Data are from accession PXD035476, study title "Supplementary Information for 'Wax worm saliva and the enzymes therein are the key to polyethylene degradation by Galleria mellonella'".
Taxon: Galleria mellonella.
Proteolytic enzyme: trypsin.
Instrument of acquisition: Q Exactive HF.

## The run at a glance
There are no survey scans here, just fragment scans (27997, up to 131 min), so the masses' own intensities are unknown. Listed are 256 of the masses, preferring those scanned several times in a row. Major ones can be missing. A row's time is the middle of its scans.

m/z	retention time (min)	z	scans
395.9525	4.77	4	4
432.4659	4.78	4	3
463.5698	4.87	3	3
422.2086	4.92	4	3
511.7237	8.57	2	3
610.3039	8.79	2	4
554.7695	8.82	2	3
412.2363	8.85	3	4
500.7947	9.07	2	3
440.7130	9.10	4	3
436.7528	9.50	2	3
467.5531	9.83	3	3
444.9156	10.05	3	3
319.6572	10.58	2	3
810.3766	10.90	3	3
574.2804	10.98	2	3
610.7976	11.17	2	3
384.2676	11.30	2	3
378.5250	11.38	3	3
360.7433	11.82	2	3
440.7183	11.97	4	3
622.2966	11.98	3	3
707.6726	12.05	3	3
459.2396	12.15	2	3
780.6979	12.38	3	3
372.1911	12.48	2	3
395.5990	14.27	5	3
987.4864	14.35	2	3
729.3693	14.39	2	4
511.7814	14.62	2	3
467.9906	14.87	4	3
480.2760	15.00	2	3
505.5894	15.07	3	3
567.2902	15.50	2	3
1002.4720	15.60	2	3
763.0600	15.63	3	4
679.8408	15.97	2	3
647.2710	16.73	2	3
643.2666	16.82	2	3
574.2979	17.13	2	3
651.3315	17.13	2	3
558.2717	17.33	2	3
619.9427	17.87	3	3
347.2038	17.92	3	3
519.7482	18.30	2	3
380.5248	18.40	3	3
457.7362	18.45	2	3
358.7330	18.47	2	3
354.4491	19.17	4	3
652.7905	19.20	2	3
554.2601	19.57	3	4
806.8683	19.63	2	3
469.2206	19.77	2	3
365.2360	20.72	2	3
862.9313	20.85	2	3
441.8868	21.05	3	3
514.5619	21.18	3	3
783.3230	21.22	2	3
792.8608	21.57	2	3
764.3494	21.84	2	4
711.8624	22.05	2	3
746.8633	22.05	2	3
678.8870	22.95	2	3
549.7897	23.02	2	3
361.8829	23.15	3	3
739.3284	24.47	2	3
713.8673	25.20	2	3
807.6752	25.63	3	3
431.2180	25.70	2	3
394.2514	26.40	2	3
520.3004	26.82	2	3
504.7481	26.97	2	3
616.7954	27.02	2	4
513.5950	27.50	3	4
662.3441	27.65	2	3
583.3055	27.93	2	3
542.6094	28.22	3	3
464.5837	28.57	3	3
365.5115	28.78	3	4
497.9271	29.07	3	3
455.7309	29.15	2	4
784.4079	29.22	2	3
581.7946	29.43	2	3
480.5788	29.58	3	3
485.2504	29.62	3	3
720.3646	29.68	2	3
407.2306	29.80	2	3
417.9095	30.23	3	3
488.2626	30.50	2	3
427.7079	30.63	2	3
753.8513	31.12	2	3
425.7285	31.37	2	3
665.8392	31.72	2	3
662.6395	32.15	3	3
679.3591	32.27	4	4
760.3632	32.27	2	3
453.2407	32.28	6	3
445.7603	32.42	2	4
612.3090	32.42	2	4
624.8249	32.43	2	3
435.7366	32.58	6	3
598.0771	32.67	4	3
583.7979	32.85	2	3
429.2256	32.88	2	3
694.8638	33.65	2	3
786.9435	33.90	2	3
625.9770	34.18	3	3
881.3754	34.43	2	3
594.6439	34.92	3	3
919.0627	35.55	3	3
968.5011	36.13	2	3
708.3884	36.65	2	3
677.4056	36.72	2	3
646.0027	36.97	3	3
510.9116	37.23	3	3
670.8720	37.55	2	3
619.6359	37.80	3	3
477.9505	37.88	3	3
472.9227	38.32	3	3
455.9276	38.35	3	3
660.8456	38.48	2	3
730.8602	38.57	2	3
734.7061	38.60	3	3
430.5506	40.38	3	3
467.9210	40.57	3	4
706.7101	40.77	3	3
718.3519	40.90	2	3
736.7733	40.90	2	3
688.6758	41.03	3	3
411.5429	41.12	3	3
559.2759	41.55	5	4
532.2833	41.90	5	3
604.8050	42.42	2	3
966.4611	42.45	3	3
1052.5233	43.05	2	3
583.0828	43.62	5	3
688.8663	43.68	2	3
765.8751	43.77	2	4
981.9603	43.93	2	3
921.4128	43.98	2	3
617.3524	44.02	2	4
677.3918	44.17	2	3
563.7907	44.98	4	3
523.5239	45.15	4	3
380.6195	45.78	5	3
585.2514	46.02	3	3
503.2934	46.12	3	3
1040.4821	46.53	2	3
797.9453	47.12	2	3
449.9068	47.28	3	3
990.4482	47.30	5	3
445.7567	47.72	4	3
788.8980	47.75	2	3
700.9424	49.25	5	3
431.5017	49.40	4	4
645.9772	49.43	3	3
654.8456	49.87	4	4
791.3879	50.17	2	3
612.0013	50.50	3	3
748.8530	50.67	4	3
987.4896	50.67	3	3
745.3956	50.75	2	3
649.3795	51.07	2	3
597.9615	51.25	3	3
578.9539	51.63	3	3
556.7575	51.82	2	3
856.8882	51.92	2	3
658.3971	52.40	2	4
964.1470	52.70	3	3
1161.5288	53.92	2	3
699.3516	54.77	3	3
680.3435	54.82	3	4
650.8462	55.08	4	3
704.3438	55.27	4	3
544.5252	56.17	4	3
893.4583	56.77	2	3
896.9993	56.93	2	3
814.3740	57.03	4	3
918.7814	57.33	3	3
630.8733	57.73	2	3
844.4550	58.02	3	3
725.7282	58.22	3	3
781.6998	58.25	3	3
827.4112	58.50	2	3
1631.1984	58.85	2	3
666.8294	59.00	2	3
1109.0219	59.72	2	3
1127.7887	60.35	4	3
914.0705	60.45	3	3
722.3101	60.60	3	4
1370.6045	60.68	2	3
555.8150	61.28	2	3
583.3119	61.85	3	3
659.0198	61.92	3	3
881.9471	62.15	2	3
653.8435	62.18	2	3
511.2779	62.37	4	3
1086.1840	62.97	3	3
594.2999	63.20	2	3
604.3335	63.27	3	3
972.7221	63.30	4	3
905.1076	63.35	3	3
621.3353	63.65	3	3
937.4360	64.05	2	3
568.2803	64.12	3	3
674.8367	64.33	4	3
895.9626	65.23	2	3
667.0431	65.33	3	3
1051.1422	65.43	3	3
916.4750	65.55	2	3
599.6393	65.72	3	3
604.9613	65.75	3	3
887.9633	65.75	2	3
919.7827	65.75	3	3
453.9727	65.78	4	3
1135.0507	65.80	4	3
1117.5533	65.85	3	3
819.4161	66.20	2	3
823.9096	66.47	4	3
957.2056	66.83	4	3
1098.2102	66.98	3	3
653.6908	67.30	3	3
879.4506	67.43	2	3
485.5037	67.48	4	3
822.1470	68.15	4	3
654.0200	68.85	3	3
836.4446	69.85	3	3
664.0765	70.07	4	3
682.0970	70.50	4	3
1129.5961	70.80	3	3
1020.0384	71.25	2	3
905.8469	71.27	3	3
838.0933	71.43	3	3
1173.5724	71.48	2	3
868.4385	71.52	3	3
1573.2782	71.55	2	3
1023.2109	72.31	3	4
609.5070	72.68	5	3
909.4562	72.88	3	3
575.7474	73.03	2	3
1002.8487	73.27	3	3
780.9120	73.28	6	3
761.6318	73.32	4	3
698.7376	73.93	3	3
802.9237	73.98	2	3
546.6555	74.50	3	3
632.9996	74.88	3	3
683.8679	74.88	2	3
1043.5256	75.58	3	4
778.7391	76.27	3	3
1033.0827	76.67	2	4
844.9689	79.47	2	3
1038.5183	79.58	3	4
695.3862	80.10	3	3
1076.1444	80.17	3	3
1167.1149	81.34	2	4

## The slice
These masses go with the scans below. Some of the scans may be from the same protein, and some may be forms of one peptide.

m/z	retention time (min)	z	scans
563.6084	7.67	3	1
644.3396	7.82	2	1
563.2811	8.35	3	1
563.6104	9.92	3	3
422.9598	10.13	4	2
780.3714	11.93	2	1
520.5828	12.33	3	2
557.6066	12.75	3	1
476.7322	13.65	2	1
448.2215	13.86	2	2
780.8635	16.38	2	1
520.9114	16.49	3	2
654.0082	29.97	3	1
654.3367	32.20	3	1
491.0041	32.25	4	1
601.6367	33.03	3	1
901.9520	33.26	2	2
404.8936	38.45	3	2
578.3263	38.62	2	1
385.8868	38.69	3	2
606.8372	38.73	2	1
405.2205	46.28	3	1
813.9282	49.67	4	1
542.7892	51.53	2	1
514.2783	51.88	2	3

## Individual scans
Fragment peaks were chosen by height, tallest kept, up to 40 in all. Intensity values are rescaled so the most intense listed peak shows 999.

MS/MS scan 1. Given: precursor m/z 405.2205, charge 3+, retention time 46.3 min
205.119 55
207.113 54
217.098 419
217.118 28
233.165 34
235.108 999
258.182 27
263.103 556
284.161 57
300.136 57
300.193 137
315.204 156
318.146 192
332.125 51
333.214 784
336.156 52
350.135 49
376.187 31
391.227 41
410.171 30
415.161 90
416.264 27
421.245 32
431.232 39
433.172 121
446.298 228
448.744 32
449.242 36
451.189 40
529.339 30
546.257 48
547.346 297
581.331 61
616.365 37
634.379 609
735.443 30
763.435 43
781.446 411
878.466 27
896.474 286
Fragment annotation: 205.119 y(1), 333.214 y(2), 446.298 y(3), 547.346 y(4), 634.379 y(5), 781.446 y(6), 391.227 y(6)++, 896.474 y(7), 448.744 y(7)++, 315.204 y(2)-H2O, 529.339 y(4)-H2O, 616.365 y(5)-H2O, 763.435 y(6)-H2O, 878.466 y(7)-H2O, 207.113 internal-FS-CO, 217.098 internal-FS-H2O, 235.108 internal-FS, 263.103 internal-FD, 318.146 internal-FST-H2O, 332.125 internal-DFS-H2O, 336.156 internal-FST, 350.135 internal-DFS, 376.187 internal-LFD, 410.171 internal-FDF, 449.242 internal-FSTI
Sequences that fit:
1. GLFDFSTIKK[+58.0055], low, 40%
2. GLFDFSTIK[+58.0055]K, very low, 35%
The peaks do not settle the modification site.
From: 27 kDa hemolymph protein (P83632), if the peptide is right

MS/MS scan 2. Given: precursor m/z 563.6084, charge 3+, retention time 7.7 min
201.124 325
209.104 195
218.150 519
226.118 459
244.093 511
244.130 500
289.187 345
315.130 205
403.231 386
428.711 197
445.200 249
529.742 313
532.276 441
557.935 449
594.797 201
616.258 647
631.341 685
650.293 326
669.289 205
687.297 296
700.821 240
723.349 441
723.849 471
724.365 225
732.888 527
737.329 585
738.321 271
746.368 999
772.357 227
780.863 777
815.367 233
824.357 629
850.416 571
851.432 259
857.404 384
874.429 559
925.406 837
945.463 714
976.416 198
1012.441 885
Fragment annotation: 218.150 y(2), 289.187 y(3), 403.231 y(4), 532.276 y(5), 631.341 y(6), 746.368 y(7), 874.429 y(8), 945.463 y(9), 594.797 y(11)++, 723.349 y(14)++, 780.863 y(15)++, 244.130 b(2), 616.258 b(6), 529.742 b(10)++, 700.821 b(13)++, 201.124 y(2)-NH3, 857.404 y(8)-NH3, 428.711 y(8)-H2O++, 226.118 b(2)-H2O, 557.935 p-NH3+++, 244.093 internal-QD, 315.130 internal-AQD, 723.849 y(14)++ isotope
Sequences that fit:
1. KN[+0.9840]GAEDKAQDVENAAK, high, 95%
From: 27 kDa hemolymph protein (P83632)

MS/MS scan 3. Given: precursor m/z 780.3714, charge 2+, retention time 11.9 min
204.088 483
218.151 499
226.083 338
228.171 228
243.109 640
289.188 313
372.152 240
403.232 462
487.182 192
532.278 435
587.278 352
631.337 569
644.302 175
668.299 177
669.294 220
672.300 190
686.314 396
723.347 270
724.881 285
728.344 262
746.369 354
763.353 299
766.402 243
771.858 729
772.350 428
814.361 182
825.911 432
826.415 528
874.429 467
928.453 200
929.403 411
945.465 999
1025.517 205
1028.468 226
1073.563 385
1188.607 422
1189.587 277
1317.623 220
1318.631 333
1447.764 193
Against scan 2, the neutral mass is about 129.08 Da lighter. Shared peaks include scan 2's y(3), y(4), y(5), y(6), y(7), y(8), y(9) and y(14)++. Moved by the same mass: scan 2's b(6) to 487.182 (b(5) here).
Fragment annotation: 218.151 y(2), 289.188 y(3), 403.232 y(4), 532.278 y(5), 631.337 y(6), 746.369 y(7), 874.429 y(8), 945.465 y(9), 1073.563 y(10), 1317.623 y(12), 723.347 y(14)++, 243.109 b(3), 372.152 b(4), 487.182 b(5), 686.314 b(7), 814.361 b(8), 929.403 b(9), 1028.468 b(10), 928.453 y(9)-NH3, 226.083 b(3)-NH3, 668.299 b(7)-H2O, 669.294 b(7)-NH3, 771.858 p-NH3++, 1318.631 y(12) isotope
Sequences that fit:
1. NGAEDKAQDVENAAK, very high, 99%
From: 27 kDa hemolymph protein (P83632)

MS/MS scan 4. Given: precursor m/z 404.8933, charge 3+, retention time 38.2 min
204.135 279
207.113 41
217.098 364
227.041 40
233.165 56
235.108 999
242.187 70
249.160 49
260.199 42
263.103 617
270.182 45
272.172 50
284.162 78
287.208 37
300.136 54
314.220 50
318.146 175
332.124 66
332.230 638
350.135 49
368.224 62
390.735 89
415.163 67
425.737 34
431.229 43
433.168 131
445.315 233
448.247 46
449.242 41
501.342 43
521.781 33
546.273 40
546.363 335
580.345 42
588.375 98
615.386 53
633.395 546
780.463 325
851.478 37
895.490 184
Fragment annotation: 204.135 y(1), 332.230 y(2), 445.315 y(3), 546.363 y(4), 633.395 y(5), 780.463 y(6), 390.735 y(6)++, 895.490 y(7), 448.247 y(7)++, 521.781 y(8)++, 314.220 y(2)-H2O, 615.386 y(5)-H2O, 207.113 internal-FS-CO, 217.098 internal-FS-H2O, 235.108 internal-FS, 242.187 internal-IK, 263.103 internal-FD, 332.124 internal-DFS-H2O, 350.135 internal-DFS, 449.242 internal-FSTI
Sequences that fit:
1. GLFDFSTIKK[+57.0215], low, 55%
2. GLFDFSTIK[+57.0215]K, very low, 20%
The peaks do not settle the modification site.
From: 27 kDa hemolymph protein (P83632), if the peptide is right

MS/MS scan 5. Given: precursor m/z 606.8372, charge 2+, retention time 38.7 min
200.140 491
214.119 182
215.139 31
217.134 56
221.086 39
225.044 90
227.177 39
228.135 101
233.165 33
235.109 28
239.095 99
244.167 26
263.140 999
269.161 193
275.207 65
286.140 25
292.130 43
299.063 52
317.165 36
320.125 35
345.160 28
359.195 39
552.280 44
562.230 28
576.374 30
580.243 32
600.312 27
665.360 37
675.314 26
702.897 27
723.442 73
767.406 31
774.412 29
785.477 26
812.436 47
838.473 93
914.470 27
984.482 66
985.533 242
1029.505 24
Fragment annotation: 275.207 y(2), 576.374 y(5), 723.442 y(6), 838.473 y(7), 985.533 y(8), 228.135 b(2), 200.140 a(2)
Sequences that fit:
1. [+57.0215]-GLFDFSTIKK, moderate, 70%
From: 27 kDa hemolymph protein (P83632), if the peptide is right

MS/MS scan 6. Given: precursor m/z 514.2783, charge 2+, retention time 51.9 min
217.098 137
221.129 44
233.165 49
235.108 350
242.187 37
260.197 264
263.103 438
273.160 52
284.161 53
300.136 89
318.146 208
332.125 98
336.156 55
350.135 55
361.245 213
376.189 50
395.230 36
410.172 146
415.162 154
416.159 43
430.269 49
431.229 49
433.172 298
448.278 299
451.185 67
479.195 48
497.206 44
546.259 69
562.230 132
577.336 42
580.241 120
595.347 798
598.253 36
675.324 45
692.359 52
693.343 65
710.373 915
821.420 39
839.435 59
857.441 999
Fragment annotation: 260.197 y(2), 361.245 y(3), 448.278 y(4), 595.347 y(5), 710.373 y(6), 857.441 y(7), 242.187 y(2)-H2O, 430.269 y(4)-H2O, 577.336 y(5)-H2O, 692.359 y(6)-H2O, 693.343 y(6)-NH3, 839.435 y(7)-H2O, 217.098 internal-FS-H2O, 235.108 internal-FS, 263.103 internal-FD, 318.146 internal-FST-H2O, 332.125 internal-DFS-H2O, 336.156 internal-FST, 350.135 internal-DFS, 376.189 internal-LFD, 410.172 internal-FDF, 451.185 internal-DFST, 497.206 internal-FDFS
Sequences that fit:
1. GLFDFSTIK, very high, 99%
From: 27 kDa hemolymph protein (P83632)

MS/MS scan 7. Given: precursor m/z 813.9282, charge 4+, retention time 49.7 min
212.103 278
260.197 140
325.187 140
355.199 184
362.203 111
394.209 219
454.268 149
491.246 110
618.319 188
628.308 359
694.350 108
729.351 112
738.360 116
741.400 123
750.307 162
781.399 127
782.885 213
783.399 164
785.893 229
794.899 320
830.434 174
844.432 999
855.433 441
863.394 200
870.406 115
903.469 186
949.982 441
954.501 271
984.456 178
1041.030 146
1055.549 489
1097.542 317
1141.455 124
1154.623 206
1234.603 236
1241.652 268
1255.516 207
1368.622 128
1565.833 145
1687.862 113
Fragment annotation: no assignments
Sequences that fit: no reliable match

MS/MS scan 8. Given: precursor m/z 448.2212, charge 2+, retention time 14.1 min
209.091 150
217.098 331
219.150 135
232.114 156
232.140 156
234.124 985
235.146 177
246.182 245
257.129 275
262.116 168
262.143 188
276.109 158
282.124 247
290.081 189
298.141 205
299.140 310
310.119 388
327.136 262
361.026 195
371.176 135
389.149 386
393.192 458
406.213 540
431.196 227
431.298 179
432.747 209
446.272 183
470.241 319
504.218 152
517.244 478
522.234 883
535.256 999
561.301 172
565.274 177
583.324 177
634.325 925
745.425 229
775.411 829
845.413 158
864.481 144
Fragment annotation: 246.182 y(2), 406.213 y(3), 535.256 y(4), 634.325 y(5), 262.116 b(2), 517.244 y(4)-H2O, 234.124 a(2), 389.149 internal-VEC[+57.0215]
Sequences that fit:
1. NFVEC[+57.0215]VK, high, 95%
From: 27 kDa hemolymph protein (P83632)

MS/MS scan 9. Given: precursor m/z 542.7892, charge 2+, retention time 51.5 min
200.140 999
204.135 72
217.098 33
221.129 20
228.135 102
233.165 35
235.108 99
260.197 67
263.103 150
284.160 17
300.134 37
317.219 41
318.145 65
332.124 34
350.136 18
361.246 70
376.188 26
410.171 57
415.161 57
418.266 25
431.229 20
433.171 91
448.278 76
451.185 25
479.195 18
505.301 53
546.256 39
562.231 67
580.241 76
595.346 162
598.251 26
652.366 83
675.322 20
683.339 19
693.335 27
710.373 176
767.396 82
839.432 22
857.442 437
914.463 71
Fragment annotation: 260.197 y(2), 361.246 y(3), 448.278 y(4), 595.346 y(5), 710.373 y(6), 857.442 y(7), 228.135 b(2), 839.432 y(7)-H2O, 200.140 a(2), 217.098 internal-FS-H2O, 235.108 internal-FS, 263.103 internal-FD, 332.124 internal-DFS-H2O, 350.136 internal-DFS, 376.188 internal-LFD, 410.171 internal-FDF, 451.185 internal-DFST
Sequences that fit:
1. [+57.0215]-GLFDFSTIK, low, 40%
From: 27 kDa hemolymph protein (P83632), if the peptide is right

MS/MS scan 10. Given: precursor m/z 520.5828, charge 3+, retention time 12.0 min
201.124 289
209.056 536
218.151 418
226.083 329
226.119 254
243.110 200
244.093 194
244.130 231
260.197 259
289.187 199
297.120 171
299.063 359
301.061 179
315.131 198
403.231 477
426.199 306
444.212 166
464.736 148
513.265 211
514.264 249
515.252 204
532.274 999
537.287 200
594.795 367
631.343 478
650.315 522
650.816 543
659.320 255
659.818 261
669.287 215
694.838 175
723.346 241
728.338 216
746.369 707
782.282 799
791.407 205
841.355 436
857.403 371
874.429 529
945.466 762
The same neutral mass as scan 3, in a different charge state and at about the same time. The peaks in common include scan 3's y(3), y(4), y(5), y(6), y(7), y(8), y(9) and y(14)++.
Fragment annotation: 218.151 y(2), 289.187 y(3), 403.231 y(4), 532.274 y(5), 631.343 y(6), 746.369 y(7), 874.429 y(8), 945.466 y(9), 537.287 y(10)++, 594.795 y(11)++, 659.320 y(12)++, 694.838 y(13)++, 723.346 y(14)++, 243.110 b(3), 201.124 y(2)-NH3, 514.264 y(5)-H2O, 515.252 y(5)-NH3, 857.403 y(8)-NH3, 650.315 y(12)-H2O++, 226.083 b(3)-NH3, 669.287 b(7)-NH3, 244.093 internal-QD, 244.130 internal-DK, 315.131 internal-AQD, 444.212 internal-AEDK, 650.816 y(12)-H2O++ isotope, 659.818 y(12)++ isotope
Sequences that fit:
1. NGAEDKAQDVENAAK, very high, 99%
From: 27 kDa hemolymph protein (P83632)

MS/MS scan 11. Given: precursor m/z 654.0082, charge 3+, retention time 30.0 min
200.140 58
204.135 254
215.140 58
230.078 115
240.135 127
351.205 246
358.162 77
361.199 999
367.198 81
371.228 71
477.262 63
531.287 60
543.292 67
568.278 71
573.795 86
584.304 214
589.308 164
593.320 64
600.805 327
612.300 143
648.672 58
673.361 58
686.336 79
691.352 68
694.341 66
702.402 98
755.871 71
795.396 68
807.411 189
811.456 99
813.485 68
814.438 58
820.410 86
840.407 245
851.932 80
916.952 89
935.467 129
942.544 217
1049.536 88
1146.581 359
Fragment annotation: 204.135 y(2), 351.205 y(3), 694.341 y(6), 807.411 y(7), 935.467 y(9), 1049.536 y(10), 1146.581 y(11), 573.795 y(11)++, 673.361 y(13)++, 795.396 y(15)++, 851.932 y(16)++, 371.228 b(3), 686.336 b(6), 814.438 b(7), 691.352 b(13)++, 755.871 b(14)++, 240.135 b(2)-H2O, 358.162 internal-IED, 568.278 internal-PNGALD
Sequences that fit:
1. KEIEDAKPNGALDEVFGK, very high, 99%
From: 27 kDa hemolymph protein (P83632)

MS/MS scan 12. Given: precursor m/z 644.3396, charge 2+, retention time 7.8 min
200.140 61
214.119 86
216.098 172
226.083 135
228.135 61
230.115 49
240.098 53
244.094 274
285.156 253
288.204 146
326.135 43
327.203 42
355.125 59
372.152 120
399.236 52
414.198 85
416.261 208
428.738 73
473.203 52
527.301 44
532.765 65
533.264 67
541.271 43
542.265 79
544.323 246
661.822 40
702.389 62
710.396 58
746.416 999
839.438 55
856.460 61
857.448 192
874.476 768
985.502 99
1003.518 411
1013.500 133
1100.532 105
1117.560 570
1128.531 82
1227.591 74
Fragment annotation: 288.204 y(2), 416.261 y(3), 544.323 y(4), 746.416 y(6), 874.476 y(7), 1003.518 y(8), 1117.560 y(9), 285.156 b(3), 414.198 b(4), 399.236 y(3)-NH3, 856.460 y(7)-H2O, 857.448 y(7)-NH3, 428.738 y(7)-H2O++, 985.502 y(8)-H2O, 1100.532 y(9)-NH3, 214.119 internal-VN, 216.098 internal-NE-CO, 226.083 internal-NE-H2O, 230.115 internal-QT, 244.094 internal-NE, 372.152 internal-NEQ
Sequences that fit:
1. AVNEQTTQQIR, very high, 99%
From: 27 kDa hemolymph protein (P83632)

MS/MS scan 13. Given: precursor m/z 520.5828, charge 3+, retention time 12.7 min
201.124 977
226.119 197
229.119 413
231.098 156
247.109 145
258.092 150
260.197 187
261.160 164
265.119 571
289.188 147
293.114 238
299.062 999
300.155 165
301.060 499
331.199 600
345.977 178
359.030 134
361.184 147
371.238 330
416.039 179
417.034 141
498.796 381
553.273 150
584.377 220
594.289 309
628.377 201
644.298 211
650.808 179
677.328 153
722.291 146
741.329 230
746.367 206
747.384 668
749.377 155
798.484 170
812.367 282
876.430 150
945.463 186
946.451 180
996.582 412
Same precursor as scan 10. The peaks in common include that scan's y(3), y(7) and y(9).
Fragment annotation: 289.188 y(3), 746.367 y(7), 945.463 y(9), 201.124 y(2)-NH3, 650.808 y(12)-NH3++
Sequences that fit:
1. NGAEDKAQDVENAAK, low, 60%
From: 27 kDa hemolymph protein (P83632), if the peptide is right

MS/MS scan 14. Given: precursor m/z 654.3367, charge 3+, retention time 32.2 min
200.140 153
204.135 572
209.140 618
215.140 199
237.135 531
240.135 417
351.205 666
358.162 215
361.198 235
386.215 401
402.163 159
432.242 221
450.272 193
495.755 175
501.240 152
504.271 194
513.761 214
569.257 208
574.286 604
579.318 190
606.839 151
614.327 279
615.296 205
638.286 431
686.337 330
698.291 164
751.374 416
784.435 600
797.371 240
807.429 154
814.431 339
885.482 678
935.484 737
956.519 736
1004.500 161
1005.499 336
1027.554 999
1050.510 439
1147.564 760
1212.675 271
Against scan 11, the neutral mass is about 0.99 Da heavier. Shared peaks include scan 11's b(6), b(7), y(2), y(3), y(7) and y(9). Moved by the same mass, divided by the ion's charge: that scan's y(10) to 1050.510, y(11) to 1147.564, y(11)++ to 574.286.
Fragment annotation: 204.135 y(2), 351.205 y(3), 450.272 y(4), 579.318 y(5), 807.429 y(7), 935.484 y(9), 1050.510 y(10), 1147.564 y(11), 574.286 y(11)++, 615.296 b(5), 686.337 b(6), 814.431 b(7), 513.761 b(9)++, 240.135 b(2)-H2O, 200.140 internal-AK, 358.162 internal-IED, 569.257 internal-PN[+0.9840]GALD
Sequences that fit:
1. KEIEDAKPN[+0.9840]GALDEVFGK, very high, 99%
From: 27 kDa hemolymph protein (P83632)

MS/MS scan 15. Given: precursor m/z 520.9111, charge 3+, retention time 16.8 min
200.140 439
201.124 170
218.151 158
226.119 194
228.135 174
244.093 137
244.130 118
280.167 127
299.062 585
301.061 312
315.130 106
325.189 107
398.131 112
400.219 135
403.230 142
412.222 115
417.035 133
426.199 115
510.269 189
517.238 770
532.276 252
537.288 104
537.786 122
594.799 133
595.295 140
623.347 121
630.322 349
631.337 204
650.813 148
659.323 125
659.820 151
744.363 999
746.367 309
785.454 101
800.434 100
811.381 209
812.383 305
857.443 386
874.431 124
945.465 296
Relative to scan 3, this peptide measures about 0.98 Da heavier. The peaks in common include that scan's y(2), y(4), y(5), y(6), y(7), y(8) and y(9). Shifted by that mass: scan 3's b(3) to 244.093.
Fragment annotation: 218.151 y(2), 403.230 y(4), 532.276 y(5), 631.337 y(6), 746.367 y(7), 874.431 y(8), 945.465 y(9), 537.288 y(10)++, 594.799 y(11)++, 659.323 y(12)++, 244.093 b(3), 200.140 y(2)-H2O, 201.124 y(2)-NH3, 650.813 y(12)-NH3++, 315.130 internal-AQD, 537.786 y(10)++ isotope, 659.820 y(12)++ isotope
Sequences that fit:
1. N[+0.9840]GAEDKAQDVENAAK, high, 95%
From: 27 kDa hemolymph protein (P83632)

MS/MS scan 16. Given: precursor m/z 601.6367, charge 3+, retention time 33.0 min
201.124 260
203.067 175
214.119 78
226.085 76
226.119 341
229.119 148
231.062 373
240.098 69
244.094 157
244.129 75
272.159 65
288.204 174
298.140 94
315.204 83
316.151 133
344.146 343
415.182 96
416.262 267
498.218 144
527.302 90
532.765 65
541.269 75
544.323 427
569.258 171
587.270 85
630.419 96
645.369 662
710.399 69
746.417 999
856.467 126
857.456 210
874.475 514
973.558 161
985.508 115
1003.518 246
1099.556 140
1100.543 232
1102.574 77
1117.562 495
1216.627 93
Against scan 12, this peptide measures about 515.22 Da heavier. The peaks in common include that scan's y(2), y(3), y(4), y(6), y(7), y(8) and y(9).
Fragment annotation: 288.204 y(2), 416.262 y(3), 544.323 y(4), 645.369 y(5), 746.417 y(6), 874.475 y(7), 1003.518 y(8), 1117.562 y(9), 1216.627 y(10), 231.062 b(2), 344.146 b(3), 415.182 b(4), 587.270 b(6), 856.467 y(7)-H2O, 857.456 y(7)-NH3, 985.508 y(8)-H2O, 1099.556 y(9)-H2O, 1100.543 y(9)-NH3, 498.218 b(5)-H2O, 569.258 b(6)-H2O, 203.067 a(2), 316.151 a(3), 201.124 internal-DI-CO, 214.119 internal-VN, 226.119 internal-ATA-H2O, 229.119 internal-DI, 244.094 internal-NE, 244.129 internal-ATA, 272.159 internal-TAV
Sequences that fit:
1. DDIATAVNEQTTQQIR, very high, 99%
From: 27 kDa hemolymph protein (P83632)

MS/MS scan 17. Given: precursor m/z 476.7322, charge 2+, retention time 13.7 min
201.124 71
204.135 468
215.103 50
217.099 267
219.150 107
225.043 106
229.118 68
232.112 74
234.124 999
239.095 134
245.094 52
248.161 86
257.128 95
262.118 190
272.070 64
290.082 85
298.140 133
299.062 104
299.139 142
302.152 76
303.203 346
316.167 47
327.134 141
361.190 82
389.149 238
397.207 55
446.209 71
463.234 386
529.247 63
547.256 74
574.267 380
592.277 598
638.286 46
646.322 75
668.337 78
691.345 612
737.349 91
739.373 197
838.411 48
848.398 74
Fragment annotation: no assignments
Sequences that fit: none found

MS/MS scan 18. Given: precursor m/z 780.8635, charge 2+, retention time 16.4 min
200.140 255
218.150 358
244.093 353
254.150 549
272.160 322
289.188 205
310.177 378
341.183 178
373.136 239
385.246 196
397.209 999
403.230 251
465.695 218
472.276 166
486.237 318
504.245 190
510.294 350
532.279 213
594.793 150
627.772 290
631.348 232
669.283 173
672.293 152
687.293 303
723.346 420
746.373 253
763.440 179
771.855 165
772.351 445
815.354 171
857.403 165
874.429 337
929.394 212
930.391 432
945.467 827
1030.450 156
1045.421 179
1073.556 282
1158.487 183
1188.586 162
Same neutral mass as scan 15, in a different charge state and at about the same time. The peaks in common include that scan's y(2), y(4), y(5), y(6), y(7), y(8), y(9) and y(11)++.
Fragment annotation: 218.150 y(2), 289.188 y(3), 403.230 y(4), 532.279 y(5), 631.348 y(6), 746.373 y(7), 874.429 y(8), 945.467 y(9), 1073.556 y(10), 1188.586 y(11), 594.793 y(11)++, 723.346 y(14)++, 244.093 b(3), 373.136 b(4), 687.293 b(7), 815.354 b(8), 930.391 b(9), 465.695 b(9)++, 1158.487 b(11), 672.293 b(13)++, 200.140 y(2)-H2O, 272.160 y(3)-NH3, 857.403 y(8)-NH3, 669.283 b(7)-H2O, 627.772 b(12)-H2O++, 771.855 p-H2O++, 772.351 p-NH3++
Sequences that fit:
1. N[+0.9840]GAEDKAQDVENAAK, very high, 99%
From: 27 kDa hemolymph protein (P83632)

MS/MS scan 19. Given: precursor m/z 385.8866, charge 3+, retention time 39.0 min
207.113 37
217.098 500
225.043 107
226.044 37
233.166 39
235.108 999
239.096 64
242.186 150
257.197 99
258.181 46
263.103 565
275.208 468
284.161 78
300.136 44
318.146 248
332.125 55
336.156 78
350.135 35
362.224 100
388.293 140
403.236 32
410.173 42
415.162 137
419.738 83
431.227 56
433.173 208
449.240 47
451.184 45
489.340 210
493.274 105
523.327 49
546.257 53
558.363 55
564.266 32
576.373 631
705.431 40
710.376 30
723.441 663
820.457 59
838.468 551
Against scan 6, this peptide measures about 128.10 Da heavier. Shifted by that mass: that scan's y(2) to 388.293 (y(3) here), y(3) to 489.340 (y(4) here), y(4) to 576.373 (y(5) here), y(5) to 723.441 (y(6) here), y(6) to 838.468 (y(7) here).
Fragment annotation: 275.208 y(2), 388.293 y(3), 489.340 y(4), 576.373 y(5), 723.441 y(6), 362.224 y(6)++, 838.468 y(7), 419.738 y(7)++, 493.274 y(8)++, 257.197 y(2)-H2O, 258.181 y(2)-NH3, 558.363 y(5)-H2O, 705.431 y(6)-H2O, 820.457 y(7)-H2O, 207.113 internal-FS-CO, 217.098 internal-FS-H2O, 235.108 internal-FS, 242.186 internal-IK, 263.103 internal-FD, 318.146 internal-FST-H2O, 332.125 internal-DFS-H2O, 336.156 internal-FST, 350.135 internal-DFS, 410.173 internal-FDF, 449.240 internal-FSTI, 451.184 internal-DFST
Sequences that fit:
1. GLFDFSTIKK, very high, 99%
From: 27 kDa hemolymph protein (P83632)

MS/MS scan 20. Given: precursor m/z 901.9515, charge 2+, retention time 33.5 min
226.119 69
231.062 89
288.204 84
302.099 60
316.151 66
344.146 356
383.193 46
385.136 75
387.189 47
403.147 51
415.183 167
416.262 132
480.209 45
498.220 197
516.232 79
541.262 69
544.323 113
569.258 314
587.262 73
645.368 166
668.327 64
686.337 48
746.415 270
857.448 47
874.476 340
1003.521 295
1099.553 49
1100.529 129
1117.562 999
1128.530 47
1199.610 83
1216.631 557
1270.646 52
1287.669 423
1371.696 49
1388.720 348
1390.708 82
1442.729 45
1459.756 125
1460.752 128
The same neutral mass as scan 16, in a different charge state and at about the same time. Shared peaks include that scan's y(3), y(4), y(5), y(6), y(7), y(8), y(9) and y(10).
Fragment annotation: 288.204 y(2), 416.262 y(3), 544.323 y(4), 645.368 y(5), 746.415 y(6), 874.476 y(7), 1003.521 y(8), 1117.562 y(9), 1216.631 y(10), 1287.669 y(11), 1388.720 y(12), 1459.756 y(13), 231.062 b(2), 344.146 b(3), 415.183 b(4), 516.232 b(5), 686.337 b(7), 857.448 y(7)-NH3, 1099.553 y(9)-H2O, 1100.529 y(9)-NH3, 1199.610 y(10)-NH3, 1270.646 y(11)-NH3, 1371.696 y(12)-NH3, 1442.729 y(13)-NH3, 498.220 b(5)-H2O, 569.258 b(6)-H2O, 668.327 b(7)-H2O, 316.151 a(3), 387.189 a(4), 1460.752 y(13) isotope
Sequences that fit:
1. DDIATAVNEQTTQQIR, very high, 99%
From: 27 kDa hemolymph protein (P83632)

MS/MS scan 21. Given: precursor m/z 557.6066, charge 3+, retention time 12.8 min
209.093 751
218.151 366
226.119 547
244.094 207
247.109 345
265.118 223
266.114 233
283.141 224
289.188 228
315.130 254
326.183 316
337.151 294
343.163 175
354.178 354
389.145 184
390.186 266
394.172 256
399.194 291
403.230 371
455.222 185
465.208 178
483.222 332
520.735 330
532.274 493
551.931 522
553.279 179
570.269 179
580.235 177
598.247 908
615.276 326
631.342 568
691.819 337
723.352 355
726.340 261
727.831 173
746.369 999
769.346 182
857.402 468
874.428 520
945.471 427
Relative to scan 2, the neutral mass is about 18.01 Da lighter. Recurring here: scan 2's y(3), y(4), y(5), y(6), y(7), y(8), y(9) and y(14)++. Shifted by that mass, divided by the ion's charge: that scan's b(2) to 226.119, b(6) to 598.247, b(10)++ to 520.735, b(13)++ to 691.819.
Fragment annotation: 218.151 y(2), 289.188 y(3), 403.230 y(4), 532.274 y(5), 631.342 y(6), 746.369 y(7), 874.428 y(8), 945.471 y(9), 723.352 y(14)++, 226.119 b(2), 283.141 b(3), 354.178 b(4), 483.222 b(5), 598.247 b(6), 726.340 b(7), 399.194 b(8)++, 520.735 b(10)++, 570.269 b(11)++, 691.819 b(13)++, 857.402 y(8)-NH3, 209.093 b(2)-NH3, 266.114 b(3)-NH3, 337.151 b(4)-NH3, 465.208 b(5)-H2O, 580.235 b(6)-H2O, 390.186 b(8)-H2O++, 326.183 a(4), 551.931 p-NH3+++, 244.094 internal-QD, 315.130 internal-AQD, 343.163 internal-QDV
Sequences that fit:
1. KN[-17.0265]GAEDKAQDVENAAK, moderate, 75%
From: 27 kDa hemolymph protein (P83632), if the peptide is right

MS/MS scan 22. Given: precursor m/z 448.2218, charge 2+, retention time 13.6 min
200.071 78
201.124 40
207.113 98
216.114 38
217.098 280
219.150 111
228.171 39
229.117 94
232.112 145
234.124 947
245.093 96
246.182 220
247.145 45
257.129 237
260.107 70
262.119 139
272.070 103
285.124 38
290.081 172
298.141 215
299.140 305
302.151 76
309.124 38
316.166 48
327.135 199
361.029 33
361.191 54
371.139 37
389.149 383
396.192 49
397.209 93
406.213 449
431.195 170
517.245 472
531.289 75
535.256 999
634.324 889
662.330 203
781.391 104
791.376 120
The same precursor as scan 8. Shared peaks include that scan's b(2), y(2), y(3), y(4) and y(5).
Fragment annotation: 246.182 y(2), 406.213 y(3), 535.256 y(4), 634.324 y(5), 781.391 y(6), 262.119 b(2), 361.191 b(3), 228.171 y(2)-H2O, 517.245 y(4)-H2O, 245.093 b(2)-NH3, 234.124 a(2), 201.124 internal-VE-CO, 219.150 internal-FV-CO, 229.117 internal-VE, 232.112 internal-C[+57.0215]V-CO, 247.145 internal-FV, 260.107 internal-C[+57.0215]V, 272.070 internal-EC[+57.0215]-H2O, 290.081 internal-EC[+57.0215], 371.139 internal-VEC[+57.0215]-H2O, 389.149 internal-VEC[+57.0215]
Sequences that fit:
1. NFVEC[+57.0215]VK, very high, 99%
From: 27 kDa hemolymph protein (P83632)

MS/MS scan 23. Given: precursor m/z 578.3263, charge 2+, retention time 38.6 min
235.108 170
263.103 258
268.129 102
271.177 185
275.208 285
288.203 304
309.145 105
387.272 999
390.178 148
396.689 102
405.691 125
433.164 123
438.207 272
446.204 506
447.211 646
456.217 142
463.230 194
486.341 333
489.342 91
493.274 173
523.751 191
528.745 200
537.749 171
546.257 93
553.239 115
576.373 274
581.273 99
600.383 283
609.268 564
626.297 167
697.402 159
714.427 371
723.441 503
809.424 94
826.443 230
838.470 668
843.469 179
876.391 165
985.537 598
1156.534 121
The same neutral mass as scan 19, at another charge and at about the same time. The peaks in common include scan 19's y(2), y(4), y(5), y(6), y(7) and y(8)++.
Fragment annotation: 275.208 y(2), 489.342 y(4), 576.373 y(5), 723.441 y(6), 838.470 y(7), 985.537 y(8), 493.274 y(8)++
Sequences that fit:
1. GLFDFSTIKK, very high, 99%
From: 27 kDa hemolymph protein (P83632)

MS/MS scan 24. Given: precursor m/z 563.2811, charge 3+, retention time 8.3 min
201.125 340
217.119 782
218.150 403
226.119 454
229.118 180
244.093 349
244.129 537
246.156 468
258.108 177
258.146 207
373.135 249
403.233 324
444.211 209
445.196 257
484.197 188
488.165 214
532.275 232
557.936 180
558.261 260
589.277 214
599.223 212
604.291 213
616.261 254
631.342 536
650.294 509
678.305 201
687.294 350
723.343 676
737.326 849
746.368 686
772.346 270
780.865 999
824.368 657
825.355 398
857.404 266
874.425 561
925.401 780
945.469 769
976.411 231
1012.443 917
Compared with scan 2, the neutral mass is about 0.98 Da lighter. The peaks in common include that scan's y(2), y(4), y(5), y(6), y(7), y(8), y(9) and y(14)++.
Fragment annotation: 218.150 y(2), 403.233 y(4), 532.275 y(5), 631.342 y(6), 746.368 y(7), 874.425 y(8), 945.469 y(9), 723.343 y(14)++, 201.125 y(2)-NH3, 857.404 y(8)-NH3, 226.119 b(2)-NH3, 258.108 internal-GAE, 373.135 internal-GAED, 444.211 internal-AEDK
Sequences that fit:
1. KNGAEDKAQDVENAAK, very high, 99%
From: 27 kDa hemolymph protein (P83632)

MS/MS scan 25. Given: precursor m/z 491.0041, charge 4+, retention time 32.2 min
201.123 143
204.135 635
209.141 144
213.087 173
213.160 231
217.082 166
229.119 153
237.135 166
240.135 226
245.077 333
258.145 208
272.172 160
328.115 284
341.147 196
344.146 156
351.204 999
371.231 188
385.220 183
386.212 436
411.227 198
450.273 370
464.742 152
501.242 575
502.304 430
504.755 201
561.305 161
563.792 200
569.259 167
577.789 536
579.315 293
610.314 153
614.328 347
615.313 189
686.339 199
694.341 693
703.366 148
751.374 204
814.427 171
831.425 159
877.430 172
Same neutral mass as scan 14, at another charge and at about the same time. Shared peaks include scan 14's b(6), b(7), y(2), y(3), y(4) and y(5).
Fragment annotation: 204.135 y(2), 351.204 y(3), 450.273 y(4), 579.315 y(5), 694.341 y(6), 258.145 b(2), 371.231 b(3), 686.339 b(6), 814.427 b(7), 577.789 b(11)++, 561.305 y(5)-H2O, 240.135 b(2)-H2O, 504.755 b(9)-H2O++, 201.123 internal-LD-CO, 213.087 internal-PN[+0.9840], 217.082 internal-ED-CO, 229.119 internal-LD, 245.077 internal-ED, 341.147 internal-PN[+0.9840]GA, 344.146 internal-DEV, 569.259 internal-PN[+0.9840]GALD
Sequences that fit:
1. KEIEDAKPN[+0.9840]GALDEVFGK, high, 90%
From: 27 kDa hemolymph protein (P83632)

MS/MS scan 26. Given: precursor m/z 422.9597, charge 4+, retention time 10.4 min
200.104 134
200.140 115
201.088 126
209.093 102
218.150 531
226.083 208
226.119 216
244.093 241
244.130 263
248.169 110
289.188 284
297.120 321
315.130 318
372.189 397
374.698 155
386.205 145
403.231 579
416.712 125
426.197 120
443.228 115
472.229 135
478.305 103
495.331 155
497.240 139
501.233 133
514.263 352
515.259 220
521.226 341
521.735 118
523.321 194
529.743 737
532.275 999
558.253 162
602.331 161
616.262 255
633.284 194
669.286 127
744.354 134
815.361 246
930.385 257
Same neutral mass as scan 2, at another charge, but 3 min later. The peaks in common include that scan's b(2), b(6), b(10)++, y(2), y(3), y(4) and y(5).
Fragment annotation: 218.150 y(2), 289.188 y(3), 403.231 y(4), 532.275 y(5), 244.130 b(2), 372.189 b(4), 501.233 b(5), 616.262 b(6), 744.354 b(7), 472.229 b(9)++, 529.743 b(10)++, 200.140 y(2)-H2O, 386.205 y(4)-NH3, 514.263 y(5)-H2O, 226.119 b(2)-H2O, 521.226 b(10)-NH3++, 200.104 internal-AQ, 201.088 internal-AE, 244.093 internal-QD, 315.130 internal-AQD, 443.228 internal-DKAQ
Sequences that fit:
1. KN[+0.9840]GAEDKAQDVENAAK, very high, 98%
From: 27 kDa hemolymph protein (P83632)

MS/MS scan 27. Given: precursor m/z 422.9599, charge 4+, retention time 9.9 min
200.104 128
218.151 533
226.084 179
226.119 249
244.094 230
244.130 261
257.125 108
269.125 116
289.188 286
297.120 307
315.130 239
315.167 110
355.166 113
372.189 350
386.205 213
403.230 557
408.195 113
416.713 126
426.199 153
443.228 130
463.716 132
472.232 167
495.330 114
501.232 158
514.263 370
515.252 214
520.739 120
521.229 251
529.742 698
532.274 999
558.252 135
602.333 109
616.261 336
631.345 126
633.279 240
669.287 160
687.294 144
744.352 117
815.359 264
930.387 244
Same precursor as scan 26. The peaks in common include that scan's b(6), b(7), b(9)++, b(10)++, y(2), y(3), y(4) and y(5).
Fragment annotation: 218.151 y(2), 289.188 y(3), 403.230 y(4), 532.274 y(5), 631.345 y(6), 244.130 b(2), 372.189 b(4), 501.232 b(5), 616.261 b(6), 744.352 b(7), 408.195 b(8)++, 472.232 b(9)++, 529.742 b(10)++, 386.205 y(4)-NH3, 514.263 y(5)-H2O, 515.252 y(5)-NH3, 226.119 b(2)-H2O, 355.166 b(4)-NH3, 463.716 b(9)-NH3++, 520.739 b(10)-H2O++, 521.229 b(10)-NH3++, 200.104 internal-AQ, 244.094 internal-QD, 257.125 internal-NAA, 315.130 internal-AQD, 315.167 internal-DKA, 443.228 internal-DKAQ
Sequences that fit:
1. KN[+0.9840]GAEDKAQDVENAAK, very high, 98%
From: 27 kDa hemolymph protein (P83632)

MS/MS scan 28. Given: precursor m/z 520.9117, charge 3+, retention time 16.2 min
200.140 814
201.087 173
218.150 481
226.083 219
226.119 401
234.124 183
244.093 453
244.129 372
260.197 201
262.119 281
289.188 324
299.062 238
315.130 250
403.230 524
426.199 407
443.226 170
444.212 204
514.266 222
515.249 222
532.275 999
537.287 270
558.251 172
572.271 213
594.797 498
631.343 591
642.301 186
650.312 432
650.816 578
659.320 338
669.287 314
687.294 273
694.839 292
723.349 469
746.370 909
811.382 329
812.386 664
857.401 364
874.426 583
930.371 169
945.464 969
Same neutral mass as scan 18, at another charge and at about the same time. The peaks in common include that scan's y(4), y(5), y(6), y(7), y(8), y(9), y(11)++ and y(14)++.
Fragment annotation: 218.150 y(2), 289.188 y(3), 403.230 y(4), 532.275 y(5), 631.343 y(6), 746.370 y(7), 874.426 y(8), 945.464 y(9), 537.287 y(10)++, 594.797 y(11)++, 659.320 y(12)++, 694.839 y(13)++, 723.349 y(14)++, 244.093 b(3), 687.294 b(7), 200.140 y(2)-H2O, 514.266 y(5)-H2O, 515.249 y(5)-NH3, 857.401 y(8)-NH3, 650.312 y(12)-H2O++, 226.083 b(3)-H2O, 669.287 b(7)-H2O, 201.087 internal-AE, 244.129 internal-DK, 315.130 internal-AQD, 443.226 internal-DKAQ, 444.212 internal-AEDK, 650.816 y(12)-H2O++ isotope
Sequences that fit:
1. N[+0.9840]GAEDKAQDVENAAK, very high, 99%
From: 27 kDa hemolymph protein (P83632)

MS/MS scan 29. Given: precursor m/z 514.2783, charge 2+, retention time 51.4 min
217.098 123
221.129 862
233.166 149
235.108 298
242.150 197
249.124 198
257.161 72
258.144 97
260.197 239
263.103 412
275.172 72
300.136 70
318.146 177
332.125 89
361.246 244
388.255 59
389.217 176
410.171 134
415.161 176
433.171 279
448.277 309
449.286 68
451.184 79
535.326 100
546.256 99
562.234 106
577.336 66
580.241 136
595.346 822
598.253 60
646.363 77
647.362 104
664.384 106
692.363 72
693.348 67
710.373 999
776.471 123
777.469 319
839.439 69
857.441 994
The same precursor as scan 6. Shared peaks include that scan's y(2), y(3), y(4), y(5), y(6) and y(7).
Fragment annotation: 260.197 y(2), 361.246 y(3), 448.277 y(4), 595.346 y(5), 710.373 y(6), 857.441 y(7), 577.336 y(5)-H2O, 692.363 y(6)-H2O, 693.348 y(6)-NH3, 839.439 y(7)-H2O, 217.098 internal-FS-H2O, 235.108 internal-FS, 263.103 internal-FD, 410.171 internal-FDF, 451.184 internal-DFST
Sequences that fit:
1. GLFDFSTIK, very high, 99%
From: 27 kDa hemolymph protein (P83632)

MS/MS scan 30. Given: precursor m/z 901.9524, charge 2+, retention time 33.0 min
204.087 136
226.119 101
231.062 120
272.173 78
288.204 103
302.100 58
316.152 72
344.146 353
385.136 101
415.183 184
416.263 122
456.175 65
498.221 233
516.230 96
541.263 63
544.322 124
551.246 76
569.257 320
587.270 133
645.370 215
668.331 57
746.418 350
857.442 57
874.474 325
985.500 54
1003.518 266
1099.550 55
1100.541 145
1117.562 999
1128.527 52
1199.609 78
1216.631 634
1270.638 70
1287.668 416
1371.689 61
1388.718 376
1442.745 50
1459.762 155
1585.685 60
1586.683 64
The same precursor as scan 20. Recurring here: that scan's y(6), y(7), y(8), y(9), y(10), y(11), y(12) and y(13).
Fragment annotation: 288.204 y(2), 416.263 y(3), 544.322 y(4), 645.370 y(5), 746.418 y(6), 874.474 y(7), 1003.518 y(8), 1117.562 y(9), 1216.631 y(10), 1287.668 y(11), 1388.718 y(12), 1459.762 y(13), 231.062 b(2), 344.146 b(3), 415.183 b(4), 516.230 b(5), 587.270 b(6), 857.442 y(7)-NH3, 985.500 y(8)-H2O, 1099.550 y(9)-H2O, 1100.541 y(9)-NH3, 1199.609 y(10)-NH3, 1270.638 y(11)-NH3, 1371.689 y(12)-NH3, 498.221 b(5)-H2O, 569.257 b(6)-H2O, 668.331 b(7)-H2O, 316.152 a(3)
Sequences that fit:
1. DDIATAVNEQTTQQIR, very high, 99%
From: 27 kDa hemolymph protein (P83632)

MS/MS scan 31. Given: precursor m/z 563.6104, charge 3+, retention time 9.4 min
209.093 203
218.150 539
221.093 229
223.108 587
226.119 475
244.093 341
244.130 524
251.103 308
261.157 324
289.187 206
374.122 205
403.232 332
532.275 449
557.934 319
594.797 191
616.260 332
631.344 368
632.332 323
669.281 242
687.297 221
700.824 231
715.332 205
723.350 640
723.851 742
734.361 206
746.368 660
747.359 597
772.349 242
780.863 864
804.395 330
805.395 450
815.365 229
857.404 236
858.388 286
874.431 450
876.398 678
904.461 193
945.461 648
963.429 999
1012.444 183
The same neutral mass as scan 26, in a different charge state. Shared peaks include scan 26's b(2), b(6), y(2), y(3), y(4) and y(5).
Fragment annotation: 218.150 y(2), 289.187 y(3), 403.232 y(4), 532.275 y(5), 631.344 y(6), 746.368 y(7), 874.431 y(8), 945.461 y(9), 594.797 y(11)++, 723.350 y(14)++, 780.863 y(15)++, 244.130 b(2), 616.260 b(6), 700.824 b(13)++, 857.404 y(8)-NH3, 772.349 y(15)-NH3++, 226.119 b(2)-H2O, 557.934 p-NH3+++, 244.093 internal-QD, 723.851 y(14)++ isotope
Sequences that fit:
1. KN[+0.9840]GAEDKAQDVENAAK, high, 95%
From: 27 kDa hemolymph protein (P83632)

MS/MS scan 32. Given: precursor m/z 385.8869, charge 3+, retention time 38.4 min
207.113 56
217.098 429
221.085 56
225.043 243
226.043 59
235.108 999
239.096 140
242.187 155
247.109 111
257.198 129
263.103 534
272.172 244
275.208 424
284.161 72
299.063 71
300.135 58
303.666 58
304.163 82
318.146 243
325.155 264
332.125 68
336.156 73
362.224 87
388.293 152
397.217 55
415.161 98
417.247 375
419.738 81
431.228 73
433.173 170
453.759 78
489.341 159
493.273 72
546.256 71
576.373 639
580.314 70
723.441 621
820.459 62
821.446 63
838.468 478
The same neutral mass as scan 23, at another charge and at about the same time. Recurring here: scan 23's y(2), y(4), y(5), y(6), y(7) and y(8)++.
Fragment annotation: 275.208 y(2), 388.293 y(3), 489.341 y(4), 576.373 y(5), 723.441 y(6), 362.224 y(6)++, 838.468 y(7), 419.738 y(7)++, 493.273 y(8)++, 257.198 y(2)-H2O, 820.459 y(7)-H2O, 821.446 y(7)-NH3, 318.146 internal-FST-H2O, 336.156 internal-FST
Sequences that fit:
1. GLFDFSTIKK, very high, 99%
From: 27 kDa hemolymph protein (P83632)

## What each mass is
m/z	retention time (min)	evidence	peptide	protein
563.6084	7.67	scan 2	KN[+0.9840]GAEDKAQDVENAAK	27 kDa hemolymph protein (P83632)
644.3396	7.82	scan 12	AVNEQTTQQIR	27 kDa hemolymph protein (P83632)
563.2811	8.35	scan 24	KNGAEDKAQDVENAAK	27 kDa hemolymph protein (P83632)
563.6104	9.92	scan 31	KN[+0.9840]GAEDKAQDVENAAK	27 kDa hemolymph protein (P83632)
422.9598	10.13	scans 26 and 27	KN[+0.9840]GAEDKAQDVENAAK	27 kDa hemolymph protein (P83632)
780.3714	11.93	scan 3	NGAEDKAQDVENAAK	27 kDa hemolymph protein (P83632)
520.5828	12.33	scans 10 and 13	NGAEDKAQDVENAAK	27 kDa hemolymph protein (P83632)
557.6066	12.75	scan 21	KN[-17.0265]GAEDKAQDVENAAK (uncertain)	27 kDa hemolymph protein (P83632), if the peptide is right
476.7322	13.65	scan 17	unknown	-
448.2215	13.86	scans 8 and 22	NFVEC[+57.0215]VK	27 kDa hemolymph protein (P83632)
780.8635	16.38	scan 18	N[+0.9840]GAEDKAQDVENAAK	27 kDa hemolymph protein (P83632)
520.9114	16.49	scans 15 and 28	N[+0.9840]GAEDKAQDVENAAK	27 kDa hemolymph protein (P83632)
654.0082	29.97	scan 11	KEIEDAKPNGALDEVFGK	27 kDa hemolymph protein (P83632)
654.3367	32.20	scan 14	KEIEDAKPN[+0.9840]GALDEVFGK	27 kDa hemolymph protein (P83632)
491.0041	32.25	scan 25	KEIEDAKPN[+0.9840]GALDEVFGK	27 kDa hemolymph protein (P83632)
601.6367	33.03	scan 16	DDIATAVNEQTTQQIR	27 kDa hemolymph protein (P83632)
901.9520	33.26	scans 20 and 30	DDIATAVNEQTTQQIR	27 kDa hemolymph protein (P83632)
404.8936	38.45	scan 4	GLFDFSTIKK[+57.0215] (uncertain)	27 kDa hemolymph protein (P83632), if the peptide is right
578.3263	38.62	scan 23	GLFDFSTIKK	27 kDa hemolymph protein (P83632)
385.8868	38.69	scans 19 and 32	GLFDFSTIKK	27 kDa hemolymph protein (P83632)
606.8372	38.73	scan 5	[+57.0215]-GLFDFSTIKK (uncertain)	27 kDa hemolymph protein (P83632), if the peptide is right
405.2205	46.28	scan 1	GLFDFSTIKK[+58.0055] (only a guess)	27 kDa hemolymph protein (P83632), if the peptide is right
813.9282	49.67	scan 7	unknown	-
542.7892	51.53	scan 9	[+57.0215]-GLFDFSTIK (only a guess)	27 kDa hemolymph protein (P83632), if the peptide is right
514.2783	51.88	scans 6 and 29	GLFDFSTIK	27 kDa hemolymph protein (P83632)

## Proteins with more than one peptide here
- Scans 2, 3, 6, 8, 10, 11, 12, 14, 15, 16, 18, 19, 20, 22, 23, 24, 25, 26, 27, 28, 29, 30, 31 and 32: 8 peptides of 27 kDa hemolymph protein (P83632). These scans cover residues 18-33 and 42-91 of its 236 residues. Scans 1, 4, 5, 9, 13 and 21 may belong here too.